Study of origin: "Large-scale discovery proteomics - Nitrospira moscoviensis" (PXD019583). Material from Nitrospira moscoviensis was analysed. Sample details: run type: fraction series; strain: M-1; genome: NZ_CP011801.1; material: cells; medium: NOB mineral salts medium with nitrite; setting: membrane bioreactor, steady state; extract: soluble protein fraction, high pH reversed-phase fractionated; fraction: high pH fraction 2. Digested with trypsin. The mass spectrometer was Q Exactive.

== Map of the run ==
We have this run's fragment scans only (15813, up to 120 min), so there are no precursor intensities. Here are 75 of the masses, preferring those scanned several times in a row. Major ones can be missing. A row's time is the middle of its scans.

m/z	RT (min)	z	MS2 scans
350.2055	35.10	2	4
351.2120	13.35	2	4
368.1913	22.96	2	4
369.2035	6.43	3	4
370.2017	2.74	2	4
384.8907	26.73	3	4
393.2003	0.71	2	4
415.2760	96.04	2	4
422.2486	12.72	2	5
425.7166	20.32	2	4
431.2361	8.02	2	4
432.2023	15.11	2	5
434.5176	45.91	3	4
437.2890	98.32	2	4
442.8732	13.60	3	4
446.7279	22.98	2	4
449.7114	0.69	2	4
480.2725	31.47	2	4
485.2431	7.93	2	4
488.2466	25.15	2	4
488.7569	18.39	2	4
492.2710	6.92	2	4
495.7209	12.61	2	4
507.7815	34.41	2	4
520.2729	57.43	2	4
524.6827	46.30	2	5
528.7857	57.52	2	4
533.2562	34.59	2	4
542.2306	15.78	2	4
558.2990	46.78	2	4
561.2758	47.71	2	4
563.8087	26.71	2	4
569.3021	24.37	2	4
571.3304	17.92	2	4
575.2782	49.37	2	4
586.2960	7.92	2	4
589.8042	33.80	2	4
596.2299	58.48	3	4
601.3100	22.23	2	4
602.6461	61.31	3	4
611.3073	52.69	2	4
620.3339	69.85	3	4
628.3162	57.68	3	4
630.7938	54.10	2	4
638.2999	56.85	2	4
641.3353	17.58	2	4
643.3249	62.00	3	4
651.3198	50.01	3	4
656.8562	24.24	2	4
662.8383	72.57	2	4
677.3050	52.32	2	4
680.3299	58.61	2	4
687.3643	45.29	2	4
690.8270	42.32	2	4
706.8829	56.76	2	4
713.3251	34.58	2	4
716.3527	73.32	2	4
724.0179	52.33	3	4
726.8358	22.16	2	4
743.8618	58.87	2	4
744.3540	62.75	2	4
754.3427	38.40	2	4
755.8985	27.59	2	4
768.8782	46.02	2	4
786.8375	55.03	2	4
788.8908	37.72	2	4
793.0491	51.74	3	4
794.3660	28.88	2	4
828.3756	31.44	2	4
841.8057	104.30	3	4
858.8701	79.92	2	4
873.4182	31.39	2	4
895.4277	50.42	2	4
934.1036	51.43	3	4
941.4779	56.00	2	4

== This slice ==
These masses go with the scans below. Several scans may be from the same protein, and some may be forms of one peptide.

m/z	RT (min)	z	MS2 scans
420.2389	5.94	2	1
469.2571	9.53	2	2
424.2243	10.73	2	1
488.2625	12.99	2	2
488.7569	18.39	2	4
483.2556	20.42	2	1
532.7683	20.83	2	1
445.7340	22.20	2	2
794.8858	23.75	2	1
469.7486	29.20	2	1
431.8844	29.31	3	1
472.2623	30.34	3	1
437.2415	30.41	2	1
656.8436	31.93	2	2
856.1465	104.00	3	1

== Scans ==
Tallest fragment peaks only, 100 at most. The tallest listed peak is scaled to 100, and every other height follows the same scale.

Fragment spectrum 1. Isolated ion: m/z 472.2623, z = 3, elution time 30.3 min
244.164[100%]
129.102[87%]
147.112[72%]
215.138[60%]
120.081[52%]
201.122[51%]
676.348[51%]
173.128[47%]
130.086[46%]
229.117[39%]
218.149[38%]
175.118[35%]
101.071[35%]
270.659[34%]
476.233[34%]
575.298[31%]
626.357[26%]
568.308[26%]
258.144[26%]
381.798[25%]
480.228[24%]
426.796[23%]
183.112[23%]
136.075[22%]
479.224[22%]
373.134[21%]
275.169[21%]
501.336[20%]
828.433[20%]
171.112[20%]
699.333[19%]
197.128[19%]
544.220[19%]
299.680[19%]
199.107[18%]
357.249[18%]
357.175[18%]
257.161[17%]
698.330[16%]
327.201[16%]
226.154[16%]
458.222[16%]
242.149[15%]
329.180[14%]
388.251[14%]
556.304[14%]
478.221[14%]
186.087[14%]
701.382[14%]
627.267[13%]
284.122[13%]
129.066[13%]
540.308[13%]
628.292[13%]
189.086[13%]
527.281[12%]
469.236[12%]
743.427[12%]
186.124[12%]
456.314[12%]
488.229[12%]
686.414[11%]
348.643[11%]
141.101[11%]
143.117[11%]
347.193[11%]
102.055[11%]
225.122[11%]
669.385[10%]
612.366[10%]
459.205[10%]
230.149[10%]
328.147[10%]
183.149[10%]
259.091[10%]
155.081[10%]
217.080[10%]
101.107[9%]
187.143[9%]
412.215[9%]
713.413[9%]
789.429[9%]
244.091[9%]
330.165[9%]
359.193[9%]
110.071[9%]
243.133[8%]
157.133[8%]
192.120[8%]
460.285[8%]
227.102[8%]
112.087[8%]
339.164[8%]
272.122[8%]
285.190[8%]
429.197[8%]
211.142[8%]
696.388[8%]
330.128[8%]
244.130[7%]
Marked peaks: none made
Plausible peptides: no peptide assigned

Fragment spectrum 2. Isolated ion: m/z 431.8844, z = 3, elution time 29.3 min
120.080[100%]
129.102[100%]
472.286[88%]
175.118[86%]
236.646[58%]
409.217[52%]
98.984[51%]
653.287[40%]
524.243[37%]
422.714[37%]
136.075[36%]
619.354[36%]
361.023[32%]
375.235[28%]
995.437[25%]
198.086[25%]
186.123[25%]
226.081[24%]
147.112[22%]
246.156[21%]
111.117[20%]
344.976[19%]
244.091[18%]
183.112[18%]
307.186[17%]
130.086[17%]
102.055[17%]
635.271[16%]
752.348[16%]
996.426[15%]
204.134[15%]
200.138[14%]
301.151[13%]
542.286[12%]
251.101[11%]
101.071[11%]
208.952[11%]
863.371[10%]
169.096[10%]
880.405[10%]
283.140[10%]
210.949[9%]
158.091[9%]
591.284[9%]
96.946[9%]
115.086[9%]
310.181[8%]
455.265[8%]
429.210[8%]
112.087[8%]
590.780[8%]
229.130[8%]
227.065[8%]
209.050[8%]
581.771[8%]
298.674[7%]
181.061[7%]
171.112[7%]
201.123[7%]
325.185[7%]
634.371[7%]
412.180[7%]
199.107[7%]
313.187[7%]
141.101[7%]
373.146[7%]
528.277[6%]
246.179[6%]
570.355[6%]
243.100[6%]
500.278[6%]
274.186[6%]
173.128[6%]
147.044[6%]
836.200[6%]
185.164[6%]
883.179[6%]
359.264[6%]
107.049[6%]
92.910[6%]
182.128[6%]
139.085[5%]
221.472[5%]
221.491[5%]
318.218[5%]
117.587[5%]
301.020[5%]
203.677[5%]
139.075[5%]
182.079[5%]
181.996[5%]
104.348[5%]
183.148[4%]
Marked peaks:
- y(1), 175.118
- y(2), 246.156
- y(3), 409.217
- y(4), 524.243
- y(5), 653.287
- y(6), 752.348
- y(7), 880.405
- y(8), 995.437
- y(10) 2+, 590.780
- b(2), 171.112
- b(5), 542.286
- y(1)-NH3, 158.091
- y(2)-NH3, 229.130
- y(5)-H2O, 635.271
- y(7)-NH3, 863.371
- y(10)-H2O 2+, 581.771
- b(3)-H2O 2+, 141.101
- b(4)-NH3 2+, 199.107
- int(GKD), 301.151
- int(GKDQ), 429.210
- immonium Q, 101.071
- immonium E, 102.055
- immonium R-NH3, 112.087
- immonium Y, 136.075
- y(10) 2+ 13C, 591.284
Plausible peptides:
1. IGKDQVEDYAR: almost certain
From: Methionine synthase (metH, A0A0K2GCU2)

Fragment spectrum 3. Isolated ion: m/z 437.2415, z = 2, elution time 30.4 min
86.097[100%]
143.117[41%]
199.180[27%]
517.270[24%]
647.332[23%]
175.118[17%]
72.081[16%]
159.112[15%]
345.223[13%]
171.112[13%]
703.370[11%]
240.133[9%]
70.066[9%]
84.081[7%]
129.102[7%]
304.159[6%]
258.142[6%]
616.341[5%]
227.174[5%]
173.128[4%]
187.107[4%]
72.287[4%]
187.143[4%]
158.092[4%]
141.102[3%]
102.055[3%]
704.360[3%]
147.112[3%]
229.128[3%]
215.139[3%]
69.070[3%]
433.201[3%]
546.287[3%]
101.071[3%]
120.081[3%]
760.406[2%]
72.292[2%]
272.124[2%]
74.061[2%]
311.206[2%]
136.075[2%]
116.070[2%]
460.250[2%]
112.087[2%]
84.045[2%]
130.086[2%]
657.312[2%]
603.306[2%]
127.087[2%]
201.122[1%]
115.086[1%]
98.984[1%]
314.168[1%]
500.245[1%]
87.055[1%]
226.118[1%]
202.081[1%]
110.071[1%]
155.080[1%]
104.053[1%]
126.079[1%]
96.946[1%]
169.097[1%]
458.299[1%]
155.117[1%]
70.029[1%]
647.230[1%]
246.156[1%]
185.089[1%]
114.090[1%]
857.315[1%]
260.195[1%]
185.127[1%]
Marked peaks:
- y(1), 175.118
- y(2), 246.156
- y(3), 345.223
- y(4), 460.250
- y(5), 517.270
- y(6), 616.341
- y(7), 703.370
- b(2), 171.112
- b(3), 258.142
- y(1)-NH3, 158.092
- y(2)-NH3, 229.128
- y(5)-NH3, 500.245
- b(3)-H2O, 240.133
- a(2), 143.117
- int(SV-CO), 159.112
- int(SV-H2O), 169.097
- int(LS-CO), 173.128
- int(SV), 187.107
- int(LS), 201.122
- int(VGD), 272.124
- immonium V, 72.081
- immonium L/I, 86.097
- immonium R-NH3, 112.087
Plausible peptides:
1. GLSVGDVAR: almost certain
From: Putative Hydrolase with N-terminal DNA-binding domain (NITMOv2_4601, A0A0K2GJ50)

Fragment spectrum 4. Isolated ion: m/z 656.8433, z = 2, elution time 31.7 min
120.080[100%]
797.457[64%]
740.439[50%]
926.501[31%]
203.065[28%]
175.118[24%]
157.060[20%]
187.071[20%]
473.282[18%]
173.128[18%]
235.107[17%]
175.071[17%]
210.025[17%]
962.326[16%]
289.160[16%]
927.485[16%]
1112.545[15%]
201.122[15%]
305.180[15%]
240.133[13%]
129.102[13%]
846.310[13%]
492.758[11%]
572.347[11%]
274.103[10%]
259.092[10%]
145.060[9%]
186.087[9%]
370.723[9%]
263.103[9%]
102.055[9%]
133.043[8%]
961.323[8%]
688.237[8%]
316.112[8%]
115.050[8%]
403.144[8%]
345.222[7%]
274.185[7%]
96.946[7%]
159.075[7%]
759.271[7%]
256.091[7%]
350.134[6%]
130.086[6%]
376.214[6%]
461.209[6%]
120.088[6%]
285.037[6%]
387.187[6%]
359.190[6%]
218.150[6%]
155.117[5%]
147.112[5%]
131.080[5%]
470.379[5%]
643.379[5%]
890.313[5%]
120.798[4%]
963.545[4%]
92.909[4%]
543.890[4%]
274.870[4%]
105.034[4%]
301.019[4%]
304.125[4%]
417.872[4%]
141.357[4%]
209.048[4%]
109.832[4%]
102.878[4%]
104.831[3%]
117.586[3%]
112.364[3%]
Marked peaks:
- y(1), 175.118
- y(2), 274.185
- y(3), 345.222
- y(4), 473.282
- y(5), 572.347
- y(6), 643.379
- y(7), 740.439
- y(7) 2+, 370.723
- y(8), 797.457
- y(9), 926.501
- b(2), 201.122
- b(4), 387.187
- b(3)-H2O, 240.133
- a(2), 173.128
- a(4), 359.190
- int(SGE-H2O), 256.091
- int(SGE), 274.103
- int(GEE), 316.112
- int(SGEE), 403.144
- immonium E, 102.055
Plausible peptides:
1. LSGEEGPAVQAVR: almost certain
From: Putative pre-16S rRNA nuclease (yqgF, A0A0K2GDI2)

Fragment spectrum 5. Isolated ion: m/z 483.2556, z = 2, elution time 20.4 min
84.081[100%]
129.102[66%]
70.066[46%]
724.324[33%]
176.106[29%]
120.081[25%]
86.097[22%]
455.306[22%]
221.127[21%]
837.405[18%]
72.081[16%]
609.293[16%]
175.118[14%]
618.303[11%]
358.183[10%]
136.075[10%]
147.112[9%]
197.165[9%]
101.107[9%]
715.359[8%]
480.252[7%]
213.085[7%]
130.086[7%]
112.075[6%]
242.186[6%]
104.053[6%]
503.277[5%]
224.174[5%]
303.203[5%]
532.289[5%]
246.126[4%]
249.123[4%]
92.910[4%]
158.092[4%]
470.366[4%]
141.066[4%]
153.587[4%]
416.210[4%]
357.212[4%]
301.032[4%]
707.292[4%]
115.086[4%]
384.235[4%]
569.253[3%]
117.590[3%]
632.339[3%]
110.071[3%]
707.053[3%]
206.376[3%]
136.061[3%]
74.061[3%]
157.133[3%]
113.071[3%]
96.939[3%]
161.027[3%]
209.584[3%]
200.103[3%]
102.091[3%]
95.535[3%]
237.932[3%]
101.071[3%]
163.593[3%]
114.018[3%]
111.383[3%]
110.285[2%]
Marked peaks:
- y(1), 175.118
- y(4), 480.252
- y(5), 609.293
- y(6), 724.324
- y(7), 837.405
- b(2), 242.186
- b(3), 357.212
- y(1)-NH3, 158.092
- y(6)-NH3, 707.292
- b(2)-H2O, 224.174
- a(1), 101.107
- immonium K-NH3, 84.081
- immonium L/I, 86.097
- immonium F, 120.081
Plausible peptides:
1. KLDEASFR: almost certain
From: Methionine synthase (metH, A0A0K2GCU2)

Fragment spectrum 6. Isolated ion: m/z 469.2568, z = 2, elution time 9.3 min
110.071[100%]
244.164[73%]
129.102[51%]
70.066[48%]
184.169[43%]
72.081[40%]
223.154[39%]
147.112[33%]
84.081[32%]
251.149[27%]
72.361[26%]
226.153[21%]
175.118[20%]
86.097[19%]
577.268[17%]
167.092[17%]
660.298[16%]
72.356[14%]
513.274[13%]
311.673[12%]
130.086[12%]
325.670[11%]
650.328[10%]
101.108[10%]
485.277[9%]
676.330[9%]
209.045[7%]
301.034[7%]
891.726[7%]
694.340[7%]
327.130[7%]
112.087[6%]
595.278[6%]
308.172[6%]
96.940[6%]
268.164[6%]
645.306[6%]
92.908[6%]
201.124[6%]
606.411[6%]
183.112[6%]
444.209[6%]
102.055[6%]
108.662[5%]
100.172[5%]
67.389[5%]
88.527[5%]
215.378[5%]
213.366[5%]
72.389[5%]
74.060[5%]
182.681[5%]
Marked peaks:
- y(1), 147.112
- y(2), 244.164
- b(2), 251.149
- b(5), 595.278
- b(6), 694.340
- y(1)-H2O, 129.102
- y(1)-NH3, 130.086
- y(2)-H2O, 226.153
- b(5)-H2O, 577.268
- b(6)-H2O, 676.330
- a(2), 223.154
- int(TV-H2O), 183.112
- int(TV), 201.124
- int(NETV), 444.209
- immonium P, 70.066
- immonium V, 72.081
- immonium T, 74.060
- immonium K-NH3, 84.081
- immonium L/I, 86.097
- immonium K, 101.108
- immonium E, 102.055
- immonium H, 110.071
Plausible peptides:
1. HINETVPK: highly likely
From: DNA ligase (ATP) (ykoU, A0A0K2GDN5)

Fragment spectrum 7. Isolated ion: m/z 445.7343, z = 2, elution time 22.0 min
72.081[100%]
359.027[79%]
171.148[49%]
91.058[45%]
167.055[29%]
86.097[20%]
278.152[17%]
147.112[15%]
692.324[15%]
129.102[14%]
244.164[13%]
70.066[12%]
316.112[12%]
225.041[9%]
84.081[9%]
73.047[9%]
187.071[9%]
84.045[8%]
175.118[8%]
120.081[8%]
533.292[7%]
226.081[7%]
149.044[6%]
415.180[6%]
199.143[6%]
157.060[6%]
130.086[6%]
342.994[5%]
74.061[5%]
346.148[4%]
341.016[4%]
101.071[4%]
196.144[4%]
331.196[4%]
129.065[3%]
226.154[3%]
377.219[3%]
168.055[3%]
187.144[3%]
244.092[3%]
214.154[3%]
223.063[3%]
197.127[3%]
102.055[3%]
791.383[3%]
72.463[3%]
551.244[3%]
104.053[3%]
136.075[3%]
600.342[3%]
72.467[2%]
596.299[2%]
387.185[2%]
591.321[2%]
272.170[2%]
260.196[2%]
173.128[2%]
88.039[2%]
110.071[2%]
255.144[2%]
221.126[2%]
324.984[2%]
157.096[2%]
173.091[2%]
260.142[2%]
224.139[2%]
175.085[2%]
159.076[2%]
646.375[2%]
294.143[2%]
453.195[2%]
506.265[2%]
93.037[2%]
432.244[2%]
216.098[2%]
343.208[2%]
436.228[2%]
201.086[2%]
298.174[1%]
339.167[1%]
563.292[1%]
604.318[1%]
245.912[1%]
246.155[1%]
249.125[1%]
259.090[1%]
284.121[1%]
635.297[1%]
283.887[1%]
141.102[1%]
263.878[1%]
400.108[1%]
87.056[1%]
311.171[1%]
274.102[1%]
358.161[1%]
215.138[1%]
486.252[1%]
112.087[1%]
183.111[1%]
Marked peaks:
- y(1), 147.112
- y(2), 278.152
- y(3), 377.219
- y(4), 506.265
- y(5), 635.297
- y(6), 692.324
- b(2), 199.143
- y(1)-H2O, 129.102
- y(1)-NH3, 130.086
- y(2)-H2O, 260.142
- a(2), 171.148
- int(GEE), 316.112
- int(EEV), 358.161
- int(VGEE), 415.180
- immonium V, 72.081
- immonium E-H2O, 84.045
- immonium K-NH3, 84.081
- immonium E, 102.055
- immonium M, 104.053
Plausible peptides:
1. VVGEEVMK: almost certain
From: Transcriptional repressor NrdR (nrdR, A0A0K2G6T1)

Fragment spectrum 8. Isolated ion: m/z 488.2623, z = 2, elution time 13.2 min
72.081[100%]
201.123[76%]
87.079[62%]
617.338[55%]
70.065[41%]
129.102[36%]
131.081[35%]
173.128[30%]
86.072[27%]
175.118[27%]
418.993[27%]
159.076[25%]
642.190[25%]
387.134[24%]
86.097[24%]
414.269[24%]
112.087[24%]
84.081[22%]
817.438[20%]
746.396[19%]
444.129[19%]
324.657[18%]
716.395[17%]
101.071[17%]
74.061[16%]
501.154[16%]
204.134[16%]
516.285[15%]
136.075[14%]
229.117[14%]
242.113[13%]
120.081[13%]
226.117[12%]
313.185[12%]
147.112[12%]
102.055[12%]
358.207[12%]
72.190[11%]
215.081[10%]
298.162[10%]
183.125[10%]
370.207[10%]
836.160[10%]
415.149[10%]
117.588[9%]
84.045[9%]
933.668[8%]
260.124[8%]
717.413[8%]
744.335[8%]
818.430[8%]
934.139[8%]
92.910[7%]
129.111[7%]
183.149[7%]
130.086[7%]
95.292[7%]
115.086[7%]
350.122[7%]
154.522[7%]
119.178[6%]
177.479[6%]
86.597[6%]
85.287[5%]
Marked peaks:
- y(1), 175.118
- y(5), 516.285
- y(6), 617.338
- y(7), 716.395
- y(8), 817.438
- b(2), 159.076
- b(3), 260.124
- b(3)-H2O, 242.113
- a(2), 131.081
- immonium V, 72.081
- immonium T, 74.061
- immonium L/I, 86.097
- immonium R-NH3, 112.087
Plausible peptides:
1. SATVTNGGLR: almost certain
From: Metallo-beta-lactamase domain-containing protein (NITMOv2_4524, A0A0K2GIW5)

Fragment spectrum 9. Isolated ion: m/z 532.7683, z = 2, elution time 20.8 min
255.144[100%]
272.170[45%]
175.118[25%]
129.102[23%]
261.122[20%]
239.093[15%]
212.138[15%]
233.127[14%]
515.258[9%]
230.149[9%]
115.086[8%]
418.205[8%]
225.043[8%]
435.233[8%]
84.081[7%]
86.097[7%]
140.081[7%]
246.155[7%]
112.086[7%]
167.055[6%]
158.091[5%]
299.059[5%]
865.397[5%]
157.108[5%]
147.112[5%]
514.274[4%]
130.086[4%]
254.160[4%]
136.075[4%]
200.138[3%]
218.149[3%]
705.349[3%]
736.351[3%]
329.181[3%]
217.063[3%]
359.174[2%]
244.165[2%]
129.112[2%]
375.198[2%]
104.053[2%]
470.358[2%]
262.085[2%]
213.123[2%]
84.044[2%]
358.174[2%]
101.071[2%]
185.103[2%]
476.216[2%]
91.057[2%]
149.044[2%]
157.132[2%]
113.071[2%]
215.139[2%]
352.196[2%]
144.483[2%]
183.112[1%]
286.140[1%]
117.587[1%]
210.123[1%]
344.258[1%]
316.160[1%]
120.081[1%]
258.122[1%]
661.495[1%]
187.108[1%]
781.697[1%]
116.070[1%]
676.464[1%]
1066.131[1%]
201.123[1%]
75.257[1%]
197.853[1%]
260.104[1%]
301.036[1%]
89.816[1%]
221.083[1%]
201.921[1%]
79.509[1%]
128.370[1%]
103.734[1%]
Marked peaks:
- y(1), 175.118
- y(2), 246.155
- y(4), 476.216
- y(6), 736.351
- y(7), 865.397
- b(2), 200.138
- b(3), 329.181
- y(1)-H2O, 157.108
- y(1)-NH3, 158.091
- b(2)-NH3, 183.112
- b(4)-NH3 2+, 213.123
- immonium E-H2O, 84.044
- immonium K-NH3, 84.081
- immonium L/I, 86.097
- immonium R-NH3, 112.086
- immonium F, 120.081
- immonium R, 129.112
Plausible peptides:
1. AKELFDDAR: about even
From: Methionine synthase (metH, A0A0K2GCU2), if the peptide is right

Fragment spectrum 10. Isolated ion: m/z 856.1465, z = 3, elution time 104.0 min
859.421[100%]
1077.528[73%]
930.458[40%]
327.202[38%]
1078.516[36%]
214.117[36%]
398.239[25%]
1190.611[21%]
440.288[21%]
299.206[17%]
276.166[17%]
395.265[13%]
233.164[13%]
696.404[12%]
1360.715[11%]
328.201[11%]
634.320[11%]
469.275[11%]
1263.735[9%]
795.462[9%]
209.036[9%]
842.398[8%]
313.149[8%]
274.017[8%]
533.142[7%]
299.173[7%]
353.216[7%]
Marked peaks:
- y(2), 276.166
- y(6), 634.320
- y(8), 859.421
- y(9), 930.458
- y(10), 1077.528
- y(11), 1190.611
- y(13), 1360.715
- b(3), 214.117
- b(4), 327.202
- b(5), 440.288
- b(9), 696.404
- b(10), 795.462
- b(16), 1263.735
- y(8)-NH3, 842.398
- a(4), 299.206
Plausible peptides:
1. AAALIAGGAVIGAGLGLLFAPQTGAETR: highly likely
From: General stress protein (NITMOv2_2260, A0A0K2GCI8)

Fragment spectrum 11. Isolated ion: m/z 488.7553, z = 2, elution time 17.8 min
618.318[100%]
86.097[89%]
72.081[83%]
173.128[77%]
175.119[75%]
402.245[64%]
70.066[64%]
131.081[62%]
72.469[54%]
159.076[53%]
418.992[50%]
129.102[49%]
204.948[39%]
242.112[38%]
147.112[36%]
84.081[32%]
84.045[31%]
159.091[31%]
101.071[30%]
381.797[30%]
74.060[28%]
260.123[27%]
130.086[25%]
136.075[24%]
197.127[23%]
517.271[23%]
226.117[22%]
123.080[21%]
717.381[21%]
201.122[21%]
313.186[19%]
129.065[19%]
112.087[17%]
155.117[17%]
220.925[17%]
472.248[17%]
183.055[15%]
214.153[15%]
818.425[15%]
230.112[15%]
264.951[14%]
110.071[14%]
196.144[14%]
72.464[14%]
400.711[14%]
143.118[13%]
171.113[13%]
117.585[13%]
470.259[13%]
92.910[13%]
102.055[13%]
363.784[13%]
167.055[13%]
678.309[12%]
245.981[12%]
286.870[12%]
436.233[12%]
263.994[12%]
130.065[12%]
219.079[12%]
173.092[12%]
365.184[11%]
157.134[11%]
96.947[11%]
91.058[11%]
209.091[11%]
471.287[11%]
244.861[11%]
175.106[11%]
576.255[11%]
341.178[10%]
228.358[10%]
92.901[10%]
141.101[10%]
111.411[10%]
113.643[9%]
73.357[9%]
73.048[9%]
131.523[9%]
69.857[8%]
Against scan 8, the neutral mass is about 0.99 Da heavier. The peaks in common include scan 8's b(2), b(3) and y(1). Moved by the same mass: that scan's y(5) to 517.271, y(6) to 618.318, y(7) to 717.381, y(8) to 818.425.
Marked peaks:
- y(1), 175.119
- y(4), 402.245
- y(5), 517.271
- y(6), 618.318
- y(7), 717.381
- y(8), 818.425
- b(2), 159.076
- b(3), 260.123
- y(8)-H2O 2+, 400.711
- y(9)-H2O 2+, 436.233
- b(3)-H2O, 242.112
- b(4)-H2O, 341.178
- a(2), 131.081
- immonium V, 72.081
- immonium T, 74.060
- immonium L/I, 86.097
- immonium R-NH3, 112.087
Plausible peptides:
1. SATVTN[Deamidated]GGLR: almost certain
From: Metallo-beta-lactamase domain-containing protein (NITMOv2_4524, A0A0K2GIW5)

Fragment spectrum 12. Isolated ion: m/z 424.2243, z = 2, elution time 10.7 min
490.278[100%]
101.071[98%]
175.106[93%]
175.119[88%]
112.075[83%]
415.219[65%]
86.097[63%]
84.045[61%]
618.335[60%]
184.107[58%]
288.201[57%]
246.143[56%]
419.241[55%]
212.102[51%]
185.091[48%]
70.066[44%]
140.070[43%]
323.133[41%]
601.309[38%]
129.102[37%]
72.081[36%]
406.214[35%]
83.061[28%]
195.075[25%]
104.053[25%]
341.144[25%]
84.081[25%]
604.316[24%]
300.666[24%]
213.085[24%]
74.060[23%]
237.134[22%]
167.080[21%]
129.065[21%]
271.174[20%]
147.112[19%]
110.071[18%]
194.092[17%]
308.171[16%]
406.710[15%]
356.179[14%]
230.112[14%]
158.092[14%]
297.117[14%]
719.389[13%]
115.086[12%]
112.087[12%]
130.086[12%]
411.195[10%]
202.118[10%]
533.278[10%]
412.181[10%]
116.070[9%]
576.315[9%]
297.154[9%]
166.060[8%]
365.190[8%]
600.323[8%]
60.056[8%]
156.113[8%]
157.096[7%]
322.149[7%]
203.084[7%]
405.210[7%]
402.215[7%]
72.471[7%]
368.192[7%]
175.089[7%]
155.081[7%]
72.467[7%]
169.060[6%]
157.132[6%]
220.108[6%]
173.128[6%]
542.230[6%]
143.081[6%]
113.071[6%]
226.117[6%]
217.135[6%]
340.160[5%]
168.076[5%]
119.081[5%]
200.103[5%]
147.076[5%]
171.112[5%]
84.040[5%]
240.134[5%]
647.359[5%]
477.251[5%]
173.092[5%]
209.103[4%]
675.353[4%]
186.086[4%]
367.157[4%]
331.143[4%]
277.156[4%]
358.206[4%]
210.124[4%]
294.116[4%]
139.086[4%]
Marked peaks:
- y(1), 175.119
- y(2), 288.201
- y(3), 419.241
- y(4), 490.278
- y(5), 618.335
- y(6), 719.389
- b(2), 230.112
- y(1)-NH3, 158.092
- y(2)-NH3, 271.174
- y(3)-NH3, 402.215
- y(5)-NH3, 601.309
- b(2)-H2O, 212.102
- b(2)-NH3, 213.085
- b(3)-H2O, 340.160
- b(3)-NH3, 341.144
- b(4)-H2O, 411.195
- b(4)-NH3, 412.181
- a(1), 101.071
- a(2), 202.118
- p-H2O 2+, 415.219
- int(AM-CO), 175.089
- int(QA), 200.103
- int(AM), 203.084
- int(QAM), 331.143
- immonium T, 74.060
- immonium Q-NH3, 84.045
- immonium L/I, 86.097
- immonium M, 104.053
- immonium R-NH3, 112.087
Plausible peptides:
1. QTQAMLR: almost certain
From: Uncharacterized protein (NITMOv2_1145, A0A0K2G9C9)

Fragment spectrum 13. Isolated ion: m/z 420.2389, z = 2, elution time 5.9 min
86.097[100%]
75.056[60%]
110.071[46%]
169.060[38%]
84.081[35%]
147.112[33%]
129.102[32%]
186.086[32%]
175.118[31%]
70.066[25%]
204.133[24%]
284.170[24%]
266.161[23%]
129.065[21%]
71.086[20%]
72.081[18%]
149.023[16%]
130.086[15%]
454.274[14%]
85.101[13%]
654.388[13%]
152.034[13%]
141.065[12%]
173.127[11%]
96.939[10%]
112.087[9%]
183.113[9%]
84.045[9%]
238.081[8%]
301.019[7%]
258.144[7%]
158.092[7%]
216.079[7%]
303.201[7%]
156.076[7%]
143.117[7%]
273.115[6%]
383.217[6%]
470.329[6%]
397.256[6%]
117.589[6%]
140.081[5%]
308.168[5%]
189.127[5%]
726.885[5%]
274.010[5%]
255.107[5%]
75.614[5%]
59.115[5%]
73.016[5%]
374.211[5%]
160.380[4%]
Marked peaks:
- y(1), 147.112
- y(2), 284.170
- y(3), 397.256
- y(4), 454.274
- y(6), 654.388
- b(2), 186.086
- b(3), 273.115
- y(1)-H2O, 129.102
- y(1)-NH3, 130.086
- y(2)-H2O, 266.161
- y(7)-NH3 2+, 383.217
- b(2)-NH3, 169.060
- b(3)-H2O, 255.107
- a(2), 158.092
- int(SLG), 258.144
- int(GIH), 308.168
- immonium Q-NH3, 84.045
- immonium K-NH3, 84.081
- immonium L/I, 86.097
- immonium H, 110.071
Plausible peptides:
1. GQSLGIHK: almost certain
From: Putative Patatin-like phospholipase (NITMOv2_3043, A0A0K2GER8)

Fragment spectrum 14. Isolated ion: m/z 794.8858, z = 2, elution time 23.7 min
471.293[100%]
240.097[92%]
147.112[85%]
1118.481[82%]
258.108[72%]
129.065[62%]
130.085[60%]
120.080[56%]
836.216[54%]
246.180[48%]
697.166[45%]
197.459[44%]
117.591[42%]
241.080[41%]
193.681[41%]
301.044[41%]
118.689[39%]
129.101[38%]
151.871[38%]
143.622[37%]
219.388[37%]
Marked peaks:
- y(1), 147.112
- y(2), 246.180
- y(5), 471.293
- b(2), 258.108
- b(10), 1118.481
- y(1)-H2O, 129.101
- y(1)-NH3, 130.085
- b(2)-H2O, 240.097
- b(2)-NH3, 241.080
- int(GA), 129.065
- immonium F, 120.080
Plausible peptides:
1. EQFGAEQRGDGPAVK: highly likely
From: Uncharacterized protein (NITMOv2_1145, A0A0K2G9C9)

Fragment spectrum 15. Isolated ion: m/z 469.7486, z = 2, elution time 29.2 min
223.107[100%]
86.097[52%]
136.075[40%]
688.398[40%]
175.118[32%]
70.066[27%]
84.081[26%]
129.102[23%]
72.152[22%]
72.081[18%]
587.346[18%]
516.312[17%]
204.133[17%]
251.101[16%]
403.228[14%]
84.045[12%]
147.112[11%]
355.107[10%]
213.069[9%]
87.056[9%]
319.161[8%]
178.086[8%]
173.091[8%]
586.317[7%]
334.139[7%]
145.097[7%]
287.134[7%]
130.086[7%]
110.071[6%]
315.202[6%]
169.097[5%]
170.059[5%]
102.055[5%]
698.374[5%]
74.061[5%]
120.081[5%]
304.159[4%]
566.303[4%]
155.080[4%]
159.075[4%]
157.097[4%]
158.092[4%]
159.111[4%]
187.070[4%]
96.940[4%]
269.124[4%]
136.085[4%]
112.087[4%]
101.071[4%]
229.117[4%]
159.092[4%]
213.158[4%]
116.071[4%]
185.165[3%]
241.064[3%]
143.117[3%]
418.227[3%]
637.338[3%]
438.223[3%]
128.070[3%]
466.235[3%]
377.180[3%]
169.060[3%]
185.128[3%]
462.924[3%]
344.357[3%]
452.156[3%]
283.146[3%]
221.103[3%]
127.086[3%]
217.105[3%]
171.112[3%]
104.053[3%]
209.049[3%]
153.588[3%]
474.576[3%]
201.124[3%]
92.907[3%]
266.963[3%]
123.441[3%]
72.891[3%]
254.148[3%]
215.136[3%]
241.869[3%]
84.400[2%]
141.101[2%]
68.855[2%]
Marked peaks:
- y(1), 175.118
- y(2), 304.159
- y(3), 403.228
- y(4), 516.312
- y(5), 587.346
- y(6), 688.398
- b(2), 251.101
- y(1)-NH3, 158.092
- y(2)-NH3, 287.134
- b(3)-H2O, 334.139
- a(2), 223.107
- int(TA-CO), 145.097
- int(TA-H2O), 155.080
- int(TA), 173.091
- int(AI), 185.128
- int(IV-CO), 185.165
- int(VE-CO), 201.124
- int(IV), 213.158
- int(VE), 229.117
- immonium V, 72.081
- immonium T, 74.061
- immonium E-H2O, 84.045
- immonium L/I, 86.097
- immonium E, 102.055
- immonium R-NH3, 112.087
- immonium Y, 136.075
Plausible peptides:
1. SYTAIVER: almost certain
From: HicB-like antitoxin of toxin-antitoxin system domain-containing protein (NITMOv2_3334, A0A0K2GGH5)

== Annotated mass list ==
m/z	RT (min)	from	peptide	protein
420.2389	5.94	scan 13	GQSLGIHK	Putative Patatin-like phospholipase (A0A0K2GER8)
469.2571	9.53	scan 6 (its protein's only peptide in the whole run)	HINETVPK	ykoU (rests on one peptide)
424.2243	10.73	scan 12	QTQAMLR	Uncharacterized protein (A0A0K2G9C9)
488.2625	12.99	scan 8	SATVTNGGLR	Metallo-beta-lactamase domain-containing protein (A0A0K2GIW5)
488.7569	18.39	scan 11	SATVTN[Deamidated]GGLR	Metallo-beta-lactamase domain-containing protein (A0A0K2GIW5)
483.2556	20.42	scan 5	KLDEASFR	metH
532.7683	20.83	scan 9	AKELFDDAR (only a guess)	metH, if the peptide is right
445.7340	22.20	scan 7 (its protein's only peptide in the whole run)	VVGEEVMK	nrdR (rests on one peptide)
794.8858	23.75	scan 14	EQFGAEQRGDGPAVK	Uncharacterized protein (A0A0K2G9C9)
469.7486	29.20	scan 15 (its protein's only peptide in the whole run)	SYTAIVER	HicB-like antitoxin of toxin-antitoxin system domain-containing protein (A0A0K2GGH5) (rests on one peptide)
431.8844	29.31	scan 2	IGKDQVEDYAR	metH
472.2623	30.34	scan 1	not assigned	-
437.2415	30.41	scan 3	GLSVGDVAR	Putative Hydrolase with N-terminal DNA-binding domain (A0A0K2GJ50)
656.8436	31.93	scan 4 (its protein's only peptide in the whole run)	LSGEEGPAVQAVR	yqgF (rests on one peptide)
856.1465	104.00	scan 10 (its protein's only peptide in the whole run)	AAALIAGGAVIGAGLGLLFAPQTGAETR	General stress protein (A0A0K2GCI8) (rests on one peptide)

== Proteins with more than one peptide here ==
- Scans 2 and 5: 2 peptides of Methionine synthase (metH, A0A0K2GCU2). These scans cover residues 32-39 and 1199-1209 of its 1232 residues. Scan 9 may belong here too.
- Scans 12 and 14: 2 peptides of Uncharacterized protein (NITMOv2_1145, A0A0K2G9C9). These scans cover residues 32-53 of its 54 residues.